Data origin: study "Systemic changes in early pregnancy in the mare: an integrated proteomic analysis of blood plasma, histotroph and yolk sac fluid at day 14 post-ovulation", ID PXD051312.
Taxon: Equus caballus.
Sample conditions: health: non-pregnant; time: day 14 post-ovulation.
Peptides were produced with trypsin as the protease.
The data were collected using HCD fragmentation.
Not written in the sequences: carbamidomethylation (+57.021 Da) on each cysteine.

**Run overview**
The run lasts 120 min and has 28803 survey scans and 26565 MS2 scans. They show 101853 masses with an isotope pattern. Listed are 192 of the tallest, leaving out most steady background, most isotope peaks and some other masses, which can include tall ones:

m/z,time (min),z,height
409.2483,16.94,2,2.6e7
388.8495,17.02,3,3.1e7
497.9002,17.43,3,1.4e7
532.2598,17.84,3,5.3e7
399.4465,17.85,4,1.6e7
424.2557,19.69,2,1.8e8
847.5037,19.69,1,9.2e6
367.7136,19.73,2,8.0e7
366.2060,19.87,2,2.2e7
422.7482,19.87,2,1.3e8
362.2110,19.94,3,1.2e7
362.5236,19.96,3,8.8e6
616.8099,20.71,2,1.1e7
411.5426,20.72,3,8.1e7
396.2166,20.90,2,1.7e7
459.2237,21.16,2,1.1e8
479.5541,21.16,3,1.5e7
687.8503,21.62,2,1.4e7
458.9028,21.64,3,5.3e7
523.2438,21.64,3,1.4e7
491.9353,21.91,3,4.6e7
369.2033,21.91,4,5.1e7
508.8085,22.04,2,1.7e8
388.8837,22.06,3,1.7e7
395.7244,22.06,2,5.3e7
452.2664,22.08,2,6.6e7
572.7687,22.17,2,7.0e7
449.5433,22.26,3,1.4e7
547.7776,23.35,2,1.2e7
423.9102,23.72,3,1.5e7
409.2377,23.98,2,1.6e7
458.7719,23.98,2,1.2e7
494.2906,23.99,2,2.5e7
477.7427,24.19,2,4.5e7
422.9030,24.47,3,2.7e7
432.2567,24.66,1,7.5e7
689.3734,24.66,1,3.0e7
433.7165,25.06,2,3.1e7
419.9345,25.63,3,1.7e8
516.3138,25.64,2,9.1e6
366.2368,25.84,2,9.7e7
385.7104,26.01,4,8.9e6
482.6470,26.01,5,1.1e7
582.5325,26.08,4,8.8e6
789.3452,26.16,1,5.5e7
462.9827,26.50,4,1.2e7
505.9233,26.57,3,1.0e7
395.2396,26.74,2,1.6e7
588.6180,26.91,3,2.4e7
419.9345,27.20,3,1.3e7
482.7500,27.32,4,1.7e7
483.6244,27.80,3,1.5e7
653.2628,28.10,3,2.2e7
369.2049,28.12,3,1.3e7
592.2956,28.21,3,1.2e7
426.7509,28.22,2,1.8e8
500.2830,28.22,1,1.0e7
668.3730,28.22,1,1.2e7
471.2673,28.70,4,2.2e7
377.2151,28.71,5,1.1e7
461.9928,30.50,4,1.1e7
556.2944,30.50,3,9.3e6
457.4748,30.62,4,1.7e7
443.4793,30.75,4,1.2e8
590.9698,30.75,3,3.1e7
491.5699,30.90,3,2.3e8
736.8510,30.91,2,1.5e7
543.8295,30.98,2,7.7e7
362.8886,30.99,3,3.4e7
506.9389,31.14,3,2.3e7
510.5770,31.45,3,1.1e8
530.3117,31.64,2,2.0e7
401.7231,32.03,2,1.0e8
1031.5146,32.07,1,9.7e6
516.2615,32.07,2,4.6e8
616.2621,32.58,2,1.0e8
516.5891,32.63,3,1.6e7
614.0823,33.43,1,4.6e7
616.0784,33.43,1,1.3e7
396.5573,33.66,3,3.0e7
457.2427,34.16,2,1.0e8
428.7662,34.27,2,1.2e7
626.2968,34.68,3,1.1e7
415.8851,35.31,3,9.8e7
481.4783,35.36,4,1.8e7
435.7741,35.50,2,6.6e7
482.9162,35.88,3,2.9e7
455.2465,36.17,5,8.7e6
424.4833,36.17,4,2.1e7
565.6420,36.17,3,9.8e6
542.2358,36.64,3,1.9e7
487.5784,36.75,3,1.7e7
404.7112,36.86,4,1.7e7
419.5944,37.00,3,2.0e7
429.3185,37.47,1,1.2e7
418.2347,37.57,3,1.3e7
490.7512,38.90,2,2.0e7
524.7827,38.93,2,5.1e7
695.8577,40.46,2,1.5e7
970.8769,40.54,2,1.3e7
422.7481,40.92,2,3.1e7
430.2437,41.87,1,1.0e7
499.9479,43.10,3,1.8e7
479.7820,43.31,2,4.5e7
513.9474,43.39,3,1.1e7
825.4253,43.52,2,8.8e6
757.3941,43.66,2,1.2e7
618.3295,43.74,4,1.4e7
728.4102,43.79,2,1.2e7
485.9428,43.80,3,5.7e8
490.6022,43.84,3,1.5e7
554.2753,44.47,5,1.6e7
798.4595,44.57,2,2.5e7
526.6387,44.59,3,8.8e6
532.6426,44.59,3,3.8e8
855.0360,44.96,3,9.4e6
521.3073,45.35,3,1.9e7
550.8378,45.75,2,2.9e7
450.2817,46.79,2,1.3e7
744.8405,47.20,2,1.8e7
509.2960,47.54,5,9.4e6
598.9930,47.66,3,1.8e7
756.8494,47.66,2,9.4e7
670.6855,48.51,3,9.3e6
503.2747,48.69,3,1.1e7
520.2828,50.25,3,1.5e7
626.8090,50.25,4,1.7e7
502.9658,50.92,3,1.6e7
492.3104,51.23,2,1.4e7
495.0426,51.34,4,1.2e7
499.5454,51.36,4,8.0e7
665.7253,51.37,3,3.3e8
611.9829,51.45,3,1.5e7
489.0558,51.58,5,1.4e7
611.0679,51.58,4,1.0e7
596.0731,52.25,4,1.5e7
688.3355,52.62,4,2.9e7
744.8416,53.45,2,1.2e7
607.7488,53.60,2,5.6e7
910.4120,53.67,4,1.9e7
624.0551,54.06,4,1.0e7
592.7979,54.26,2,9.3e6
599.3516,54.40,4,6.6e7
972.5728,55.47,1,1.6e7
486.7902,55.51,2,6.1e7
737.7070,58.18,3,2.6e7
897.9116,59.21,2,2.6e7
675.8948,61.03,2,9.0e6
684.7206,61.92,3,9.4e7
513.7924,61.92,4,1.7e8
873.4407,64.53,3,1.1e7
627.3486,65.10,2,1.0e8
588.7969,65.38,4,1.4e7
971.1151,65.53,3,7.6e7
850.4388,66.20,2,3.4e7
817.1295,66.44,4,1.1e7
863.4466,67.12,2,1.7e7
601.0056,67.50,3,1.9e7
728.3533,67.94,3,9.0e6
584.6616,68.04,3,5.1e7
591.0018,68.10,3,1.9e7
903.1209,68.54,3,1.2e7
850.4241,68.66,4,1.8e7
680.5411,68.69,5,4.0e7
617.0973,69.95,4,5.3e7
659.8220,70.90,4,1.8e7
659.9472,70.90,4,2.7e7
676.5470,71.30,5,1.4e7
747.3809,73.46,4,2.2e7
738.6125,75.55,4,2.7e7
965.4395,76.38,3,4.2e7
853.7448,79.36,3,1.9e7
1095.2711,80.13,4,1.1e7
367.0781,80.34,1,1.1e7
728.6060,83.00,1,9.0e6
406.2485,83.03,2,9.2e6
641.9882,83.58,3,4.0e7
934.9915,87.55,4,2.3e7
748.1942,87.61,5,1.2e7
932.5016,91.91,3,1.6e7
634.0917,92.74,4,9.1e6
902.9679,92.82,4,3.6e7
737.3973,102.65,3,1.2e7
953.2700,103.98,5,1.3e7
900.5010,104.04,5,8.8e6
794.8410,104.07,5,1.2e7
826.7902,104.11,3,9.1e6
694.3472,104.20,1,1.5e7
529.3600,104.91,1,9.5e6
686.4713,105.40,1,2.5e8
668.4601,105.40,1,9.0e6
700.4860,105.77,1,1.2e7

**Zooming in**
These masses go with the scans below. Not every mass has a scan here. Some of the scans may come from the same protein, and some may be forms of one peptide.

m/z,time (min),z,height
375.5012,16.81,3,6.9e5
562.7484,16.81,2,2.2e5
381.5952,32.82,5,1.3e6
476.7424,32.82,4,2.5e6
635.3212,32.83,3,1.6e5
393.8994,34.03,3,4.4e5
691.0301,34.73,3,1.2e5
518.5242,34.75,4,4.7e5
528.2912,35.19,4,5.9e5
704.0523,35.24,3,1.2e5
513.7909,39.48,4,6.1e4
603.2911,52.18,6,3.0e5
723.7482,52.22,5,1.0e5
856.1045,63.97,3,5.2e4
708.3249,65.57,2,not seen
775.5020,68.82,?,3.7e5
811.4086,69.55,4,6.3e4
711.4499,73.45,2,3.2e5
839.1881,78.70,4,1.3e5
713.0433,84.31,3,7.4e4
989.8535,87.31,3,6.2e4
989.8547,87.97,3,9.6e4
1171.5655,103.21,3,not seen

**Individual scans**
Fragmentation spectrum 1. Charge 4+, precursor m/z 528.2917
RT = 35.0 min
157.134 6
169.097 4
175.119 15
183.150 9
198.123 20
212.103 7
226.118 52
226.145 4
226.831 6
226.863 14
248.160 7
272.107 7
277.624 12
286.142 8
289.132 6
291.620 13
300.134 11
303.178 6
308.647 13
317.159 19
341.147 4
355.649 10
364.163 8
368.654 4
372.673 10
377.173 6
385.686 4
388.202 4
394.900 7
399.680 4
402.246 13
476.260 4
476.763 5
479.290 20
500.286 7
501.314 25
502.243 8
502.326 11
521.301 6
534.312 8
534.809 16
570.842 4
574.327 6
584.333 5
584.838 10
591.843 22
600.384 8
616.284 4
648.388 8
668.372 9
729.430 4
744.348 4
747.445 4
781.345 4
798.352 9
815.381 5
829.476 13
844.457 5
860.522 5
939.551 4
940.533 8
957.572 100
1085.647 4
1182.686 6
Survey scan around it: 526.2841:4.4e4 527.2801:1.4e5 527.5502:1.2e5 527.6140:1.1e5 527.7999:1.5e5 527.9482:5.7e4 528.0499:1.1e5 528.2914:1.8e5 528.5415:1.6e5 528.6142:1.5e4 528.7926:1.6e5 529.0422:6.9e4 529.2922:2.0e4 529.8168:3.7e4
Ranking:
1. CKVNNQALPQPIERTITK (confidence 99%)
Fragment annotation: 198.123 PQ-CO internal, 226.118 PQ internal, 248.160 y2, 272.107 b2-NH3, 289.132 b2, 300.134 b5-NH3++, 308.647 b5++, 364.163 b6-NH3++, 372.673 b6++, 388.202 b3, 394.900 y10+++, 399.680 b7-NH3++, 479.290 y8++, 500.286 IERT internal, 502.243 b4, 534.312 y9-H2O++, 534.809 y9-NH3++, 591.843 y10++, 600.384 y5-H2O, 616.284 b5, 648.388 y11++, 729.430 y6-H2O, 744.348 b6, 747.445 y6, 798.352 b7-NH3, 815.381 b7, 860.522 y7, 939.551 y8-H2O, 940.533 y8-NH3, 957.572 y8, 1182.686 y10

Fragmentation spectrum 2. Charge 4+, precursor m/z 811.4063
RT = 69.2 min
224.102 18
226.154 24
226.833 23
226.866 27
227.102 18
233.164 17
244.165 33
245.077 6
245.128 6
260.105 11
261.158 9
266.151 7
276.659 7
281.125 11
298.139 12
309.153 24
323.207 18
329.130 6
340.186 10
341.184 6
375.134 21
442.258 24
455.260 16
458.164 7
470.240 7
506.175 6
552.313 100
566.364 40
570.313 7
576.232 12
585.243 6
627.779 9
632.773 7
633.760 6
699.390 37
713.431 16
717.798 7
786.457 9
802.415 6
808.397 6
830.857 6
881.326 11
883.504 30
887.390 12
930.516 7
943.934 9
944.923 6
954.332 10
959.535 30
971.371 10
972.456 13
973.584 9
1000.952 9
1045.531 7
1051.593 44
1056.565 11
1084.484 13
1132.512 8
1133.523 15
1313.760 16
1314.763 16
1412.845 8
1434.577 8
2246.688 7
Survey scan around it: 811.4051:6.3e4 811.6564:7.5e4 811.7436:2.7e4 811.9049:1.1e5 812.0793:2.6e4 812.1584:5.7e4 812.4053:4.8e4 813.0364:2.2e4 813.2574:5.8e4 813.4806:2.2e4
Ranking:
1. VCDMSKCPKCPAPELLGGPSVFIFPPNPK (confidence 90%)
Fragment annotation: 226.154 y2-H2O, 244.165 y2, 260.105 b2, 266.151 PAP internal, 276.659 y5++, 298.139 APE internal, 309.153 PPN internal, 340.186 PEL internal, 341.184 y3-NH3, 375.134 b3, 455.260 y4, 506.175 b4, 552.313 y5, 633.760 b10++, 699.390 y6, 717.798 b12++, 830.857 b14++, 881.326 b7, 887.390 b15++, 943.934 b16++, 959.535 y8, 972.456 b17++, 1000.952 b18++, 1084.484 b20-NH3++, 1133.523 b21-H2O++, 1434.577 b12

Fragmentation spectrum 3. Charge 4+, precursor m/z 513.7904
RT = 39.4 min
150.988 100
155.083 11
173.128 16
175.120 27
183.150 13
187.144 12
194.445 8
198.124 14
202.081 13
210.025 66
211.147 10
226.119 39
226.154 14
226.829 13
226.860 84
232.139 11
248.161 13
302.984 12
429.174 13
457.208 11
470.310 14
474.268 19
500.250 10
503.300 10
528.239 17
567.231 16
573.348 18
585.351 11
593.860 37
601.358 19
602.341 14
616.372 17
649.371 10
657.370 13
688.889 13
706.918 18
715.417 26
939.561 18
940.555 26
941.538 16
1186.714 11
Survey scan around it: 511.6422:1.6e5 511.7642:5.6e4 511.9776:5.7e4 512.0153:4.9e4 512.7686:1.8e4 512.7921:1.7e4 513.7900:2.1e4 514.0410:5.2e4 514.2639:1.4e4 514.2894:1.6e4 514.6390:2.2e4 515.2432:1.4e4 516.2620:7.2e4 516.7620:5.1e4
Ranking:
1. VN[+0.9840]NQALPQPIERTITKTK (confidence 40%)
2. VNN[+0.9840]QALPQPIERTITKTK (confidence 15%)
The peaks do not settle the modification site.
Fragment annotation (top candidate): 248.161 y2, 457.208 b4, 500.250 a5, 528.239 b5, 585.351 y10-NH3++, 593.860 y10++, 602.341 b16+++, 649.371 y11-NH3++, 1186.714 y10

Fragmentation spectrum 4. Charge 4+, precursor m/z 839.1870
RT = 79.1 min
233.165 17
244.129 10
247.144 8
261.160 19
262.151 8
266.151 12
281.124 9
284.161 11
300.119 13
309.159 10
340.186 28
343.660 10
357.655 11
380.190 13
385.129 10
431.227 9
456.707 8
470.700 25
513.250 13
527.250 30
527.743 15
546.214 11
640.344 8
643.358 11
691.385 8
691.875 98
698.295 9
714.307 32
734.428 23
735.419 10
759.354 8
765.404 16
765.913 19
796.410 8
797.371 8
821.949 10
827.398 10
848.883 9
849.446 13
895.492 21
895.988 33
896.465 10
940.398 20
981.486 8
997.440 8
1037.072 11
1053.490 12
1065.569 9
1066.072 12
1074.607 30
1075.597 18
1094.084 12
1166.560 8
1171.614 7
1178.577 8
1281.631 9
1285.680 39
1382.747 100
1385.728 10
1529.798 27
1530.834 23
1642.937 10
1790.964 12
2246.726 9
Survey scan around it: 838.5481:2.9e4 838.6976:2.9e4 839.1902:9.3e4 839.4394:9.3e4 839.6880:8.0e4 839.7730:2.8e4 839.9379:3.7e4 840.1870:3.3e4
Ranking:
1. CPKCPAPELLGGPSVFIFPPNPKDTLMITR with an M+1 precursor (confidence 99%)
Fragment annotation: 233.165 FI-CO internal, 244.129 KD internal, 247.144 VF internal, 261.160 FI internal, 266.151 PAP internal, 284.161 PSV internal, 340.186 PEL internal, 357.655 b6++, 431.227 PSVF internal, 470.700 b8++, 527.250 b9++, 546.214 b4, 643.358 y11++, 691.875 y12++, 714.307 b6, 734.428 y6, 765.404 y13++, 821.949 y14++, 849.446 y7, 895.492 y15++, 895.988 y15++ iso1, 940.398 b8, 1037.072 y18++, 1053.490 b9, 1065.569 y19++, 1066.072 y19++ iso1, 1074.607 y9, 1094.084 y20++, 1166.560 b10, 1171.614 y10-NH3, 1285.680 y11, 1382.747 y12, 1529.798 y13

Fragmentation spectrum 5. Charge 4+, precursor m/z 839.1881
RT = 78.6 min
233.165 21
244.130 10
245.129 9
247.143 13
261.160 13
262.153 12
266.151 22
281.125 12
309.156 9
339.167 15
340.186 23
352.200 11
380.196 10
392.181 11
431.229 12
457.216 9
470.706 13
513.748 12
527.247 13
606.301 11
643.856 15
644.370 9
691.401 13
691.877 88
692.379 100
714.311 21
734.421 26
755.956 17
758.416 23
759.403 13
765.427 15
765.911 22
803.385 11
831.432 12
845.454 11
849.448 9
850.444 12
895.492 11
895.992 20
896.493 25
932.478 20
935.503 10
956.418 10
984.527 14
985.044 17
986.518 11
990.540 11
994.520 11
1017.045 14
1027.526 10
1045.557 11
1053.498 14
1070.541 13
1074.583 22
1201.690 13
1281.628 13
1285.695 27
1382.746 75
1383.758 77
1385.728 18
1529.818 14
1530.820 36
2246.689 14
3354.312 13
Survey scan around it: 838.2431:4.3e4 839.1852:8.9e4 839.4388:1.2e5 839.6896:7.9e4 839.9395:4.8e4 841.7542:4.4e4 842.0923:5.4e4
Ranking:
1. CPKCPAPELLGGPSVFIFPPNPKDTLMITR with an M+1 precursor (confidence 90%)
Fragment annotation: 266.151 PAP internal, 309.156 PPN internal, 340.186 PEL internal, 431.229 PSVF internal, 470.706 b8++, 527.247 b9++, 691.877 y12++, 692.379 y12++ iso1, 714.311 b6, 734.421 y6, 831.432 y7-H2O, 849.448 y7, 850.444 y7 iso1, 895.492 y15++, 895.992 y15++ iso1, 896.493 y15++ iso2, 1053.498 b9, 1074.583 y9, 1285.695 y11, 1382.746 y12, 1383.758 y12 iso1, 1529.818 y13, 1530.820 y13 iso1

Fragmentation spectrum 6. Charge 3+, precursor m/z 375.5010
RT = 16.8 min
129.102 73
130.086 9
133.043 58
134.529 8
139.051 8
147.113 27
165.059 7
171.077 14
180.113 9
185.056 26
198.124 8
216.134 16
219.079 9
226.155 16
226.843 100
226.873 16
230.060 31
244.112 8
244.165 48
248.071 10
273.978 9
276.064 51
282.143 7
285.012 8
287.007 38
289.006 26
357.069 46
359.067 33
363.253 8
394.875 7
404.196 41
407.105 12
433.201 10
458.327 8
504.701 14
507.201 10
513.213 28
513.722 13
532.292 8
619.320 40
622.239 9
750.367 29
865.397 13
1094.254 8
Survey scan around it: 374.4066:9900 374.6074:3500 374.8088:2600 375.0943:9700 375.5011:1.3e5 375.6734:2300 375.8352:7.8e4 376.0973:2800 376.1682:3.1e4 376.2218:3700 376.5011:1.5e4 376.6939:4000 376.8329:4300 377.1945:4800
Ranking:
1. VCDMSKCPK (confidence 99%)
Fragment annotation: 129.102 y1-H2O, 130.086 y1-NH3, 133.043 imm. C(cam), 147.113 y1, 226.155 y2-H2O, 244.165 y2, 404.196 y3, 407.105 CDM internal, 433.201 y7++, 504.701 y8-NH3++, 513.213 y8++, 532.292 y4, 619.320 y5, 750.367 y6, 865.397 y7

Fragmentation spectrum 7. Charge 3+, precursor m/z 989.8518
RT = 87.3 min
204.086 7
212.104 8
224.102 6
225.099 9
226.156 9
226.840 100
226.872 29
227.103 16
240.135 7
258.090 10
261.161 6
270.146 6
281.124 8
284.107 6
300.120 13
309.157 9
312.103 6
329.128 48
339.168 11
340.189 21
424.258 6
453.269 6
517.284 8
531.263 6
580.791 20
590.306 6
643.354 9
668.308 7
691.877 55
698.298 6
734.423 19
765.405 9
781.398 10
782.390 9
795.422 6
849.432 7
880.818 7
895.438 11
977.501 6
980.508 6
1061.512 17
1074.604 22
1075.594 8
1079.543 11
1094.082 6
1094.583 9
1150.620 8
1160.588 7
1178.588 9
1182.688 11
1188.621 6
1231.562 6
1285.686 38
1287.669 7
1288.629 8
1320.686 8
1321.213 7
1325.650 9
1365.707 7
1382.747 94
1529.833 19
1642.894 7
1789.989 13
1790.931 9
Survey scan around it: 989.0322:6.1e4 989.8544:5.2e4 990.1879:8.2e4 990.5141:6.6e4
Ranking:
1. CPAPELLGGPSVFIFPPNPKDTLMITR (confidence 99%)
Fragment annotation: 212.104 PN internal, 226.156 PK internal, 227.103 PE internal, 258.090 b2, 261.161 FI internal, 309.157 PPN internal, 329.128 b3, 340.189 PEL internal, 453.269 PELL internal, 643.354 y11++, 668.308 b6, 691.877 y12++, 734.423 y6, 765.405 y13++, 781.398 b7, 895.438 b9, 1061.512 b11-H2O, 1074.604 y9, 1094.082 y20++, 1094.583 y20++ iso1, 1150.620 y21++, 1160.588 b12-H2O, 1178.588 b12, 1188.621 y10, 1285.686 y11, 1325.650 b13, 1365.707 y12-NH3, 1382.747 y12, 1529.833 y13, 1642.894 y14, 1789.989 y15

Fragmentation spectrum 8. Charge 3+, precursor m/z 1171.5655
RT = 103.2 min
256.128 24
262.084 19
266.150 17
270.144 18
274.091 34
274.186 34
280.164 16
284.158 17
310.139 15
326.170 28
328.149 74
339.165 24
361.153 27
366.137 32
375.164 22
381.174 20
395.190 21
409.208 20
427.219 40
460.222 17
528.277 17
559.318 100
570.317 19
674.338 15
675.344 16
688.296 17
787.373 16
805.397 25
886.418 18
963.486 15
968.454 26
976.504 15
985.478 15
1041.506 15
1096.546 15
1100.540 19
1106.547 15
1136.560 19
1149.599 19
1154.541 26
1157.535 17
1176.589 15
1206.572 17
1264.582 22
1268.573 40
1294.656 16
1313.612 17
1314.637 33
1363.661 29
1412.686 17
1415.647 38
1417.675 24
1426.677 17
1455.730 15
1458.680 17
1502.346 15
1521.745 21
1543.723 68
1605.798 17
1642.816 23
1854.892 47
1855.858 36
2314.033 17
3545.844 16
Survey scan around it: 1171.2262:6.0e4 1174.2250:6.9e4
Ranking:
1. TPEVTCVVVDVSQENPDVKFNWYMDGVEVR with an M+1 precursor (confidence 80%)
2. TPEVTCVVVDVSQEN[+0.9840]PDVKFNWYMDGVEVR (confidence 5%)
The extra dalton could be deamidation or an isotope peak.
Fragment annotation (top candidate): 262.084 TC internal, 274.186 y2, 280.164 y5++, 310.139 b3-H2O, 326.170 PEV internal, 328.149 b3, 361.153 VTC internal, 409.208 b4-H2O, 427.219 b4, 460.222 VTCV internal, 528.277 b5, 559.318 y5, 674.338 y6, 675.344 y6 iso1, 688.296 b6, 787.373 b7, 805.397 y7, 886.418 b8, 968.454 y8, 1100.540 b10, 1154.541 y9, 1206.572 y20++, 1268.573 y10, 1313.612 y22++, 1412.686 y24++, 1415.647 y11, 1543.723 b14, 1642.816 y13, 1854.892 y15

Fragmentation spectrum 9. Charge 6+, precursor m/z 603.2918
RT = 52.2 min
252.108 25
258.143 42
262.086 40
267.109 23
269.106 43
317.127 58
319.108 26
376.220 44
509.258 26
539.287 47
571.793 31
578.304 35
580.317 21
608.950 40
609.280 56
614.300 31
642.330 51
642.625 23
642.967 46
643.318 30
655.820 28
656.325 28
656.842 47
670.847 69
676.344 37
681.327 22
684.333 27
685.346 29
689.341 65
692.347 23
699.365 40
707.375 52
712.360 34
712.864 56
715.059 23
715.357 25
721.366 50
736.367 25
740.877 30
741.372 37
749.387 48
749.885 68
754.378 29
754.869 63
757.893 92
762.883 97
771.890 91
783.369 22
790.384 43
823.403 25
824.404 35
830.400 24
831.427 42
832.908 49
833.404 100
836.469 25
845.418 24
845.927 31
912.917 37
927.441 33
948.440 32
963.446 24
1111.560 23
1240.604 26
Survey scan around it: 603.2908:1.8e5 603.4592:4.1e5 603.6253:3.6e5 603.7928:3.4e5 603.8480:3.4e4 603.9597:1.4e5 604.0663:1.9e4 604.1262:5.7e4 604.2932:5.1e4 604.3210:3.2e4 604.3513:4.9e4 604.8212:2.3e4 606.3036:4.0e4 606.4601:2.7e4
Ranking:
1. LSVDRNRWQQGTTFTCGVMHEALHNHYTQK (confidence 99%)
Fragment annotation: 252.108 HN internal, 258.143 y2-NH3, 262.086 TC internal, 267.109 HE internal, 269.106 MH internal, 317.127 CGV internal, 319.108 TCG internal, 376.220 y3, 539.287 y4, 578.304 b9++, 608.950 y15+++, 609.280 y15+++ iso1, 642.330 b10++, 642.625 y16+++, 670.847 b11++, 676.344 y5, 689.341 y11++, 712.360 b12-H2O++, 712.864 b12-NH3++, 721.366 b12++, 754.869 y12++, 762.883 b13-H2O++, 771.890 b13++, 790.384 y6, 824.404 y14-NH3++, 832.908 y14++, 845.418 b14++, 845.927 b14++ iso1, 912.917 y15++, 927.441 y7, 963.446 y16++, 1111.560 y9, 1240.604 y10

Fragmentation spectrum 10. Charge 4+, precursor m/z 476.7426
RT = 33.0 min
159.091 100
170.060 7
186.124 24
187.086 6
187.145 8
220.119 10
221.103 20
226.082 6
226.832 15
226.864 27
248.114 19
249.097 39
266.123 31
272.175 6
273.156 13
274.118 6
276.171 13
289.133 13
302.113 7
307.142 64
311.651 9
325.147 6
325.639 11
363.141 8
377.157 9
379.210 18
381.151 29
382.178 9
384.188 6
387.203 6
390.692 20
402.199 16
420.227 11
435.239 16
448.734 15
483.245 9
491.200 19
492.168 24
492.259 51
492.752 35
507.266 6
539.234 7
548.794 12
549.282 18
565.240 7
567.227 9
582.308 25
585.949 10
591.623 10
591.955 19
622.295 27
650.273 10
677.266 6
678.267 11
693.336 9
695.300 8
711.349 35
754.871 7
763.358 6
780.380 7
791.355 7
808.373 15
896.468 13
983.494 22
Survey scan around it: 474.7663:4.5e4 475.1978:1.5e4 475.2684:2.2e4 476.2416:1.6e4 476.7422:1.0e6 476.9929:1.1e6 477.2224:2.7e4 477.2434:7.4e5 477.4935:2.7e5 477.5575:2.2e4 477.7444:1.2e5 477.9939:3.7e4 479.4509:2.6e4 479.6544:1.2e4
Ranking:
1. IQHQDWLSGKEFKCK (confidence 99%)
Fragment annotation: 159.091 imm. W, 186.124 GK internal, 266.123 QH internal, 273.156 SGK internal, 274.118 DW-CO internal, 276.171 FK internal, 289.133 y2-H2O, 302.113 DW internal, 307.142 y2, 311.651 b5++, 379.210 b3, 381.151 HQD internal, 387.203 WLS internal, 402.199 SGKE internal, 420.227 y6++, 435.239 y3, 448.734 y7++, 483.245 y8-H2O++, 492.259 y8++, 507.266 b4, 548.794 y9++, 565.240 EFKC internal, 567.227 HQDW internal, 582.308 y4, 622.295 b5, 693.336 y5-H2O, 711.349 y5, 754.871 y12-NH3++, 780.380 a6, 791.355 b6-NH3, 808.373 b6, 896.468 y7, 983.494 y8

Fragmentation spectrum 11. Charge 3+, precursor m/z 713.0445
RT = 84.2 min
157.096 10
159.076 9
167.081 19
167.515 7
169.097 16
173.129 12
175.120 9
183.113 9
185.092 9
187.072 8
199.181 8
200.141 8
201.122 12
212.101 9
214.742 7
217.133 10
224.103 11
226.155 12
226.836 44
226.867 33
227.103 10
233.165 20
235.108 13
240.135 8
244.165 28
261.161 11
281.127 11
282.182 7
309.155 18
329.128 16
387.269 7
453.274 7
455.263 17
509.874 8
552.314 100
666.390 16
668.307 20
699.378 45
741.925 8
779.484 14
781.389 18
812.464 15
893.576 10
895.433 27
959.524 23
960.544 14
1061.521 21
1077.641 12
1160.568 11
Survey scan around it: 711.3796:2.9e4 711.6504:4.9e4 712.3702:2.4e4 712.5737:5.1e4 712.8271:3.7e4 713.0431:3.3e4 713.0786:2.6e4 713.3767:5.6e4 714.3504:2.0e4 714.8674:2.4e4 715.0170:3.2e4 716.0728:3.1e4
Relative to scan 7, this peptide measures about 830.42 Da lighter. Shared peaks include scan 7's b3, b6, b7 and b9. Shifted by that mass: that scan's y11 to 455.263 (y4 here), y12 to 552.314 (y5 here), y14 to 812.464 (y7 here).
Ranking:
1. CPAPELLGGPSVFIFPPNPK (confidence 99%)
Fragment annotation: 157.096 PS-CO internal, 167.081 PS-H2O internal, 169.097 PA internal, 185.092 PS internal, 212.101 PN internal, 226.155 y2-H2O, 227.103 PE internal, 233.165 FI-CO internal, 244.165 y2, 261.161 FI internal, 309.155 PPN internal, 329.128 b3, 455.263 y4, 552.314 y5, 668.307 b6, 699.378 y6, 781.389 b7, 812.464 y7, 895.433 b9, 1160.568 b12-H2O

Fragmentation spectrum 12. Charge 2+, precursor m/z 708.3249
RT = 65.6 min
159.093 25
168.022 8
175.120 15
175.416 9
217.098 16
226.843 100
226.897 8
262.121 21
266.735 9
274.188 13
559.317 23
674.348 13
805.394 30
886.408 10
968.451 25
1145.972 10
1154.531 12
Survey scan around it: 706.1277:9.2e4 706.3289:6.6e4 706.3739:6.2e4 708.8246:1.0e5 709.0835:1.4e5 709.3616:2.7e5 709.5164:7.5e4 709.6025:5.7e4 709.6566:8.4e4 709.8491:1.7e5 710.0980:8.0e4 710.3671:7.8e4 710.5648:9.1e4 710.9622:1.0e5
Ranking:
1. FNWYMDGVEVR (confidence 99%)
Fragment annotation: 159.093 imm. W, 175.120 y1, 262.121 b2, 274.188 y2, 559.317 y5, 674.348 y6, 805.394 y7, 968.451 y8, 1154.531 y9

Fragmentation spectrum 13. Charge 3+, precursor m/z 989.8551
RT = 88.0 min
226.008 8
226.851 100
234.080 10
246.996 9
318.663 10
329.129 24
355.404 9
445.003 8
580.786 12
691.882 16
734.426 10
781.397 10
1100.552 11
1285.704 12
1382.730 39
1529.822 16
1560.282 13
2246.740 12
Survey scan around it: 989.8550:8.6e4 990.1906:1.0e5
The same precursor as scan 7. The peaks in common include that scan's b3, b7, y6, y11, y12++ and y13.
Ranking:
1. CPAPELLGGPSVFIFPPNPKDTLMITR (confidence 60%)
Fragment annotation: 329.129 b3, 691.882 y12++, 734.426 y6, 781.397 b7, 1285.704 y11, 1529.822 y13

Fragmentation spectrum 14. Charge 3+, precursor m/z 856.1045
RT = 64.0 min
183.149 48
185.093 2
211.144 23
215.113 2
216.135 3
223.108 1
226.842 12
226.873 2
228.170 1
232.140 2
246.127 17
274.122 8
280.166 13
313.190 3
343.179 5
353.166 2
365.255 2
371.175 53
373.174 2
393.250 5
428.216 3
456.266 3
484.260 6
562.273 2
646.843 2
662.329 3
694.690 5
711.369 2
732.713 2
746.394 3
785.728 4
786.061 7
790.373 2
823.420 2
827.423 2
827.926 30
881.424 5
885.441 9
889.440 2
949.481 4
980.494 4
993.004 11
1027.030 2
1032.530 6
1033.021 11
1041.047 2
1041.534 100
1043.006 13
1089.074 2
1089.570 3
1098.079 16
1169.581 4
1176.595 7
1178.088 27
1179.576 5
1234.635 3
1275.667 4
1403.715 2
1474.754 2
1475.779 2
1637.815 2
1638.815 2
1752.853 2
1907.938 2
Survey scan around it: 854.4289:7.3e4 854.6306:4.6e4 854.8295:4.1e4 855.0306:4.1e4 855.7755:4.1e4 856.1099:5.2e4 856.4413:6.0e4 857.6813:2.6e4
Ranking:
1. LPCLSPLLREPANEDETLLDNR with an M+1 precursor (confidence 55%)
Fragment annotation: 183.149 a2, 185.093 SP internal, 211.144 b2, 246.127 CL-CO internal, 274.122 CL internal, 343.179 a3, 353.166 b3-H2O, 371.175 b3, 456.266 a4, 484.260 b4, 785.728 y20+++, 786.061 y20+++ iso1, 949.481 y16++, 1032.530 y18-H2O++, 1033.021 y18-NH3++, 1041.534 y18++, 1089.074 y19-H2O++, 1089.570 y19-NH3++, 1098.079 y19++, 1169.581 y20-NH3++, 1178.088 y20++

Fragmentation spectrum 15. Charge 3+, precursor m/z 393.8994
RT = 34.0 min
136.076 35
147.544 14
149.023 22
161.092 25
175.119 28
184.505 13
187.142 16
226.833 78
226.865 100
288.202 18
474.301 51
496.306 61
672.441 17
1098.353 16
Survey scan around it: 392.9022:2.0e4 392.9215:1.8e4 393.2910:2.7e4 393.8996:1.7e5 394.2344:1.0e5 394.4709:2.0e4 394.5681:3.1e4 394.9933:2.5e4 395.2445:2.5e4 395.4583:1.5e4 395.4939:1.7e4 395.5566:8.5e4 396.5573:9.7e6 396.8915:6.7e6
Ranking:
1. STYRVVSVLR (confidence 99%)
Fragment annotation: 136.076 imm. Y, 161.092 a2, 175.119 y1, 288.202 y2, 474.301 y4, 496.306 y8++, 672.441 y6

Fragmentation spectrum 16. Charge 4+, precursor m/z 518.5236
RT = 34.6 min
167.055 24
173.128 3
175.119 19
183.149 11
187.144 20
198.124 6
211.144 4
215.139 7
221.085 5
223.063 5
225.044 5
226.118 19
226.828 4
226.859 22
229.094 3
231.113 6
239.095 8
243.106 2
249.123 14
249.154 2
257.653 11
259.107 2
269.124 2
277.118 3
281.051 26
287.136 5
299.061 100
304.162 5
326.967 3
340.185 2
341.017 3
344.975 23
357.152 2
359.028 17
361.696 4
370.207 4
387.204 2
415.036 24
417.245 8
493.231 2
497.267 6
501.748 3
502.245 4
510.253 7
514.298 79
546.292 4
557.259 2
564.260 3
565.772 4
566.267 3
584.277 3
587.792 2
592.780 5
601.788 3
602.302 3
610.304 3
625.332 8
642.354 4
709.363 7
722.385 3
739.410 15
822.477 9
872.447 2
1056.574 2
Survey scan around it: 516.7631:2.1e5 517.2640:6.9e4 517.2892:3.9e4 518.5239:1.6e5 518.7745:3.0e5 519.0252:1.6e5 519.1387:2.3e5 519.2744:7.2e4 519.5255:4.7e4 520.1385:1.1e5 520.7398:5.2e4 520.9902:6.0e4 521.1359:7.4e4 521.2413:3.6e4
Ranking:
1. EFKCKVNNQALPQPIER (confidence 99%)
Fragment annotation: 175.119 y1, 249.123 a2, 257.653 y4++, 259.107 b2-H2O, 277.118 b2, 287.136 y2-NH3, 304.162 y2, 340.185 PIE internal, 357.152 NNQ internal, 361.696 y6-NH3++, 370.207 y6++, 387.204 b3-H2O, 417.245 y3, 497.267 y4-NH3, 501.748 b8-H2O++, 502.245 CKVN internal, 514.298 y4, 565.772 b9-H2O++, 566.267 b9-NH3++, 601.788 b10-NH3++, 610.304 b10++, 625.332 y5-NH3, 642.354 y5, 722.385 y6-NH3, 739.410 y6

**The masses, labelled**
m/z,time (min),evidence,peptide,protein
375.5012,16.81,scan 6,VCDMSKCPK,IGHM
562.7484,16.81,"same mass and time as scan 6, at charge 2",VCDMSKCPK,IGHM
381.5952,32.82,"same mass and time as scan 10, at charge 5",IQHQDWLSGKEFKCK,IGHM
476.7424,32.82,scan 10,IQHQDWLSGKEFKCK,IGHM
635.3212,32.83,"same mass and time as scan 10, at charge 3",IQHQDWLSGKEFKCK,IGHM
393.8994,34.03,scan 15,STYRVVSVLR,IGHM
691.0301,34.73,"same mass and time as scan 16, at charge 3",EFKCKVNNQALPQPIER,IGHM
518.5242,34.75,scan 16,EFKCKVNNQALPQPIER,IGHM
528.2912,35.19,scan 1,CKVNNQALPQPIERTITK,IGHM
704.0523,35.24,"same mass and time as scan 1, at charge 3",CKVNNQALPQPIERTITK,IGHM
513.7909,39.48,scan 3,VN[+0.9840]NQALPQPIERTITKTK (only a guess),"IGHM, if the peptide is right"
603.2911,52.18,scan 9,LSVDRNRWQQGTTFTCGVMHEALHNHYTQK,a variant or close relative of IGHM
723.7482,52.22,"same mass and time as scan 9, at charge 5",LSVDRNRWQQGTTFTCGVMHEALHNHYTQK,a variant or close relative of IGHM
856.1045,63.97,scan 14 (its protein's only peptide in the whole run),LPCLSPLLREPANEDETLLDNR with an M+1 precursor (uncertain),"SLC45A4, if the peptide is right (rests on one peptide)"
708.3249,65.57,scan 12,FNWYMDGVEVR,IGHM
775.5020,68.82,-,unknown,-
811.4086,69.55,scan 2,VCDMSKCPKCPAPELLGGPSVFIFPPNPK,IGHM
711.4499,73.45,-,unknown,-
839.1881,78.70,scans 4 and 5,CPKCPAPELLGGPSVFIFPPNPKDTLMITR with an M+1 precursor,IGHM
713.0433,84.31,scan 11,CPAPELLGGPSVFIFPPNPK,IGHM
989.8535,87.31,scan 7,CPAPELLGGPSVFIFPPNPKDTLMITR,IGHM
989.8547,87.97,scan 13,CPAPELLGGPSVFIFPPNPKDTLMITR (uncertain),"IGHM, if the peptide is right"
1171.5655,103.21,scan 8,TPEVTCVVVDVSQENPDVKFNWYMDGVEVR with an M+1 precursor (uncertain),IGHM

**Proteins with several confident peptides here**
- Scans 1, 2, 4, 5, 6, 7, 8, 9, 10, 11, 12, 15 and 16: 12 peptides of Immunoglobulin heavy constant mu (IGHM, A0A3Q2I9S7) or of its close relatives. Scans 3 and 13 may belong here too.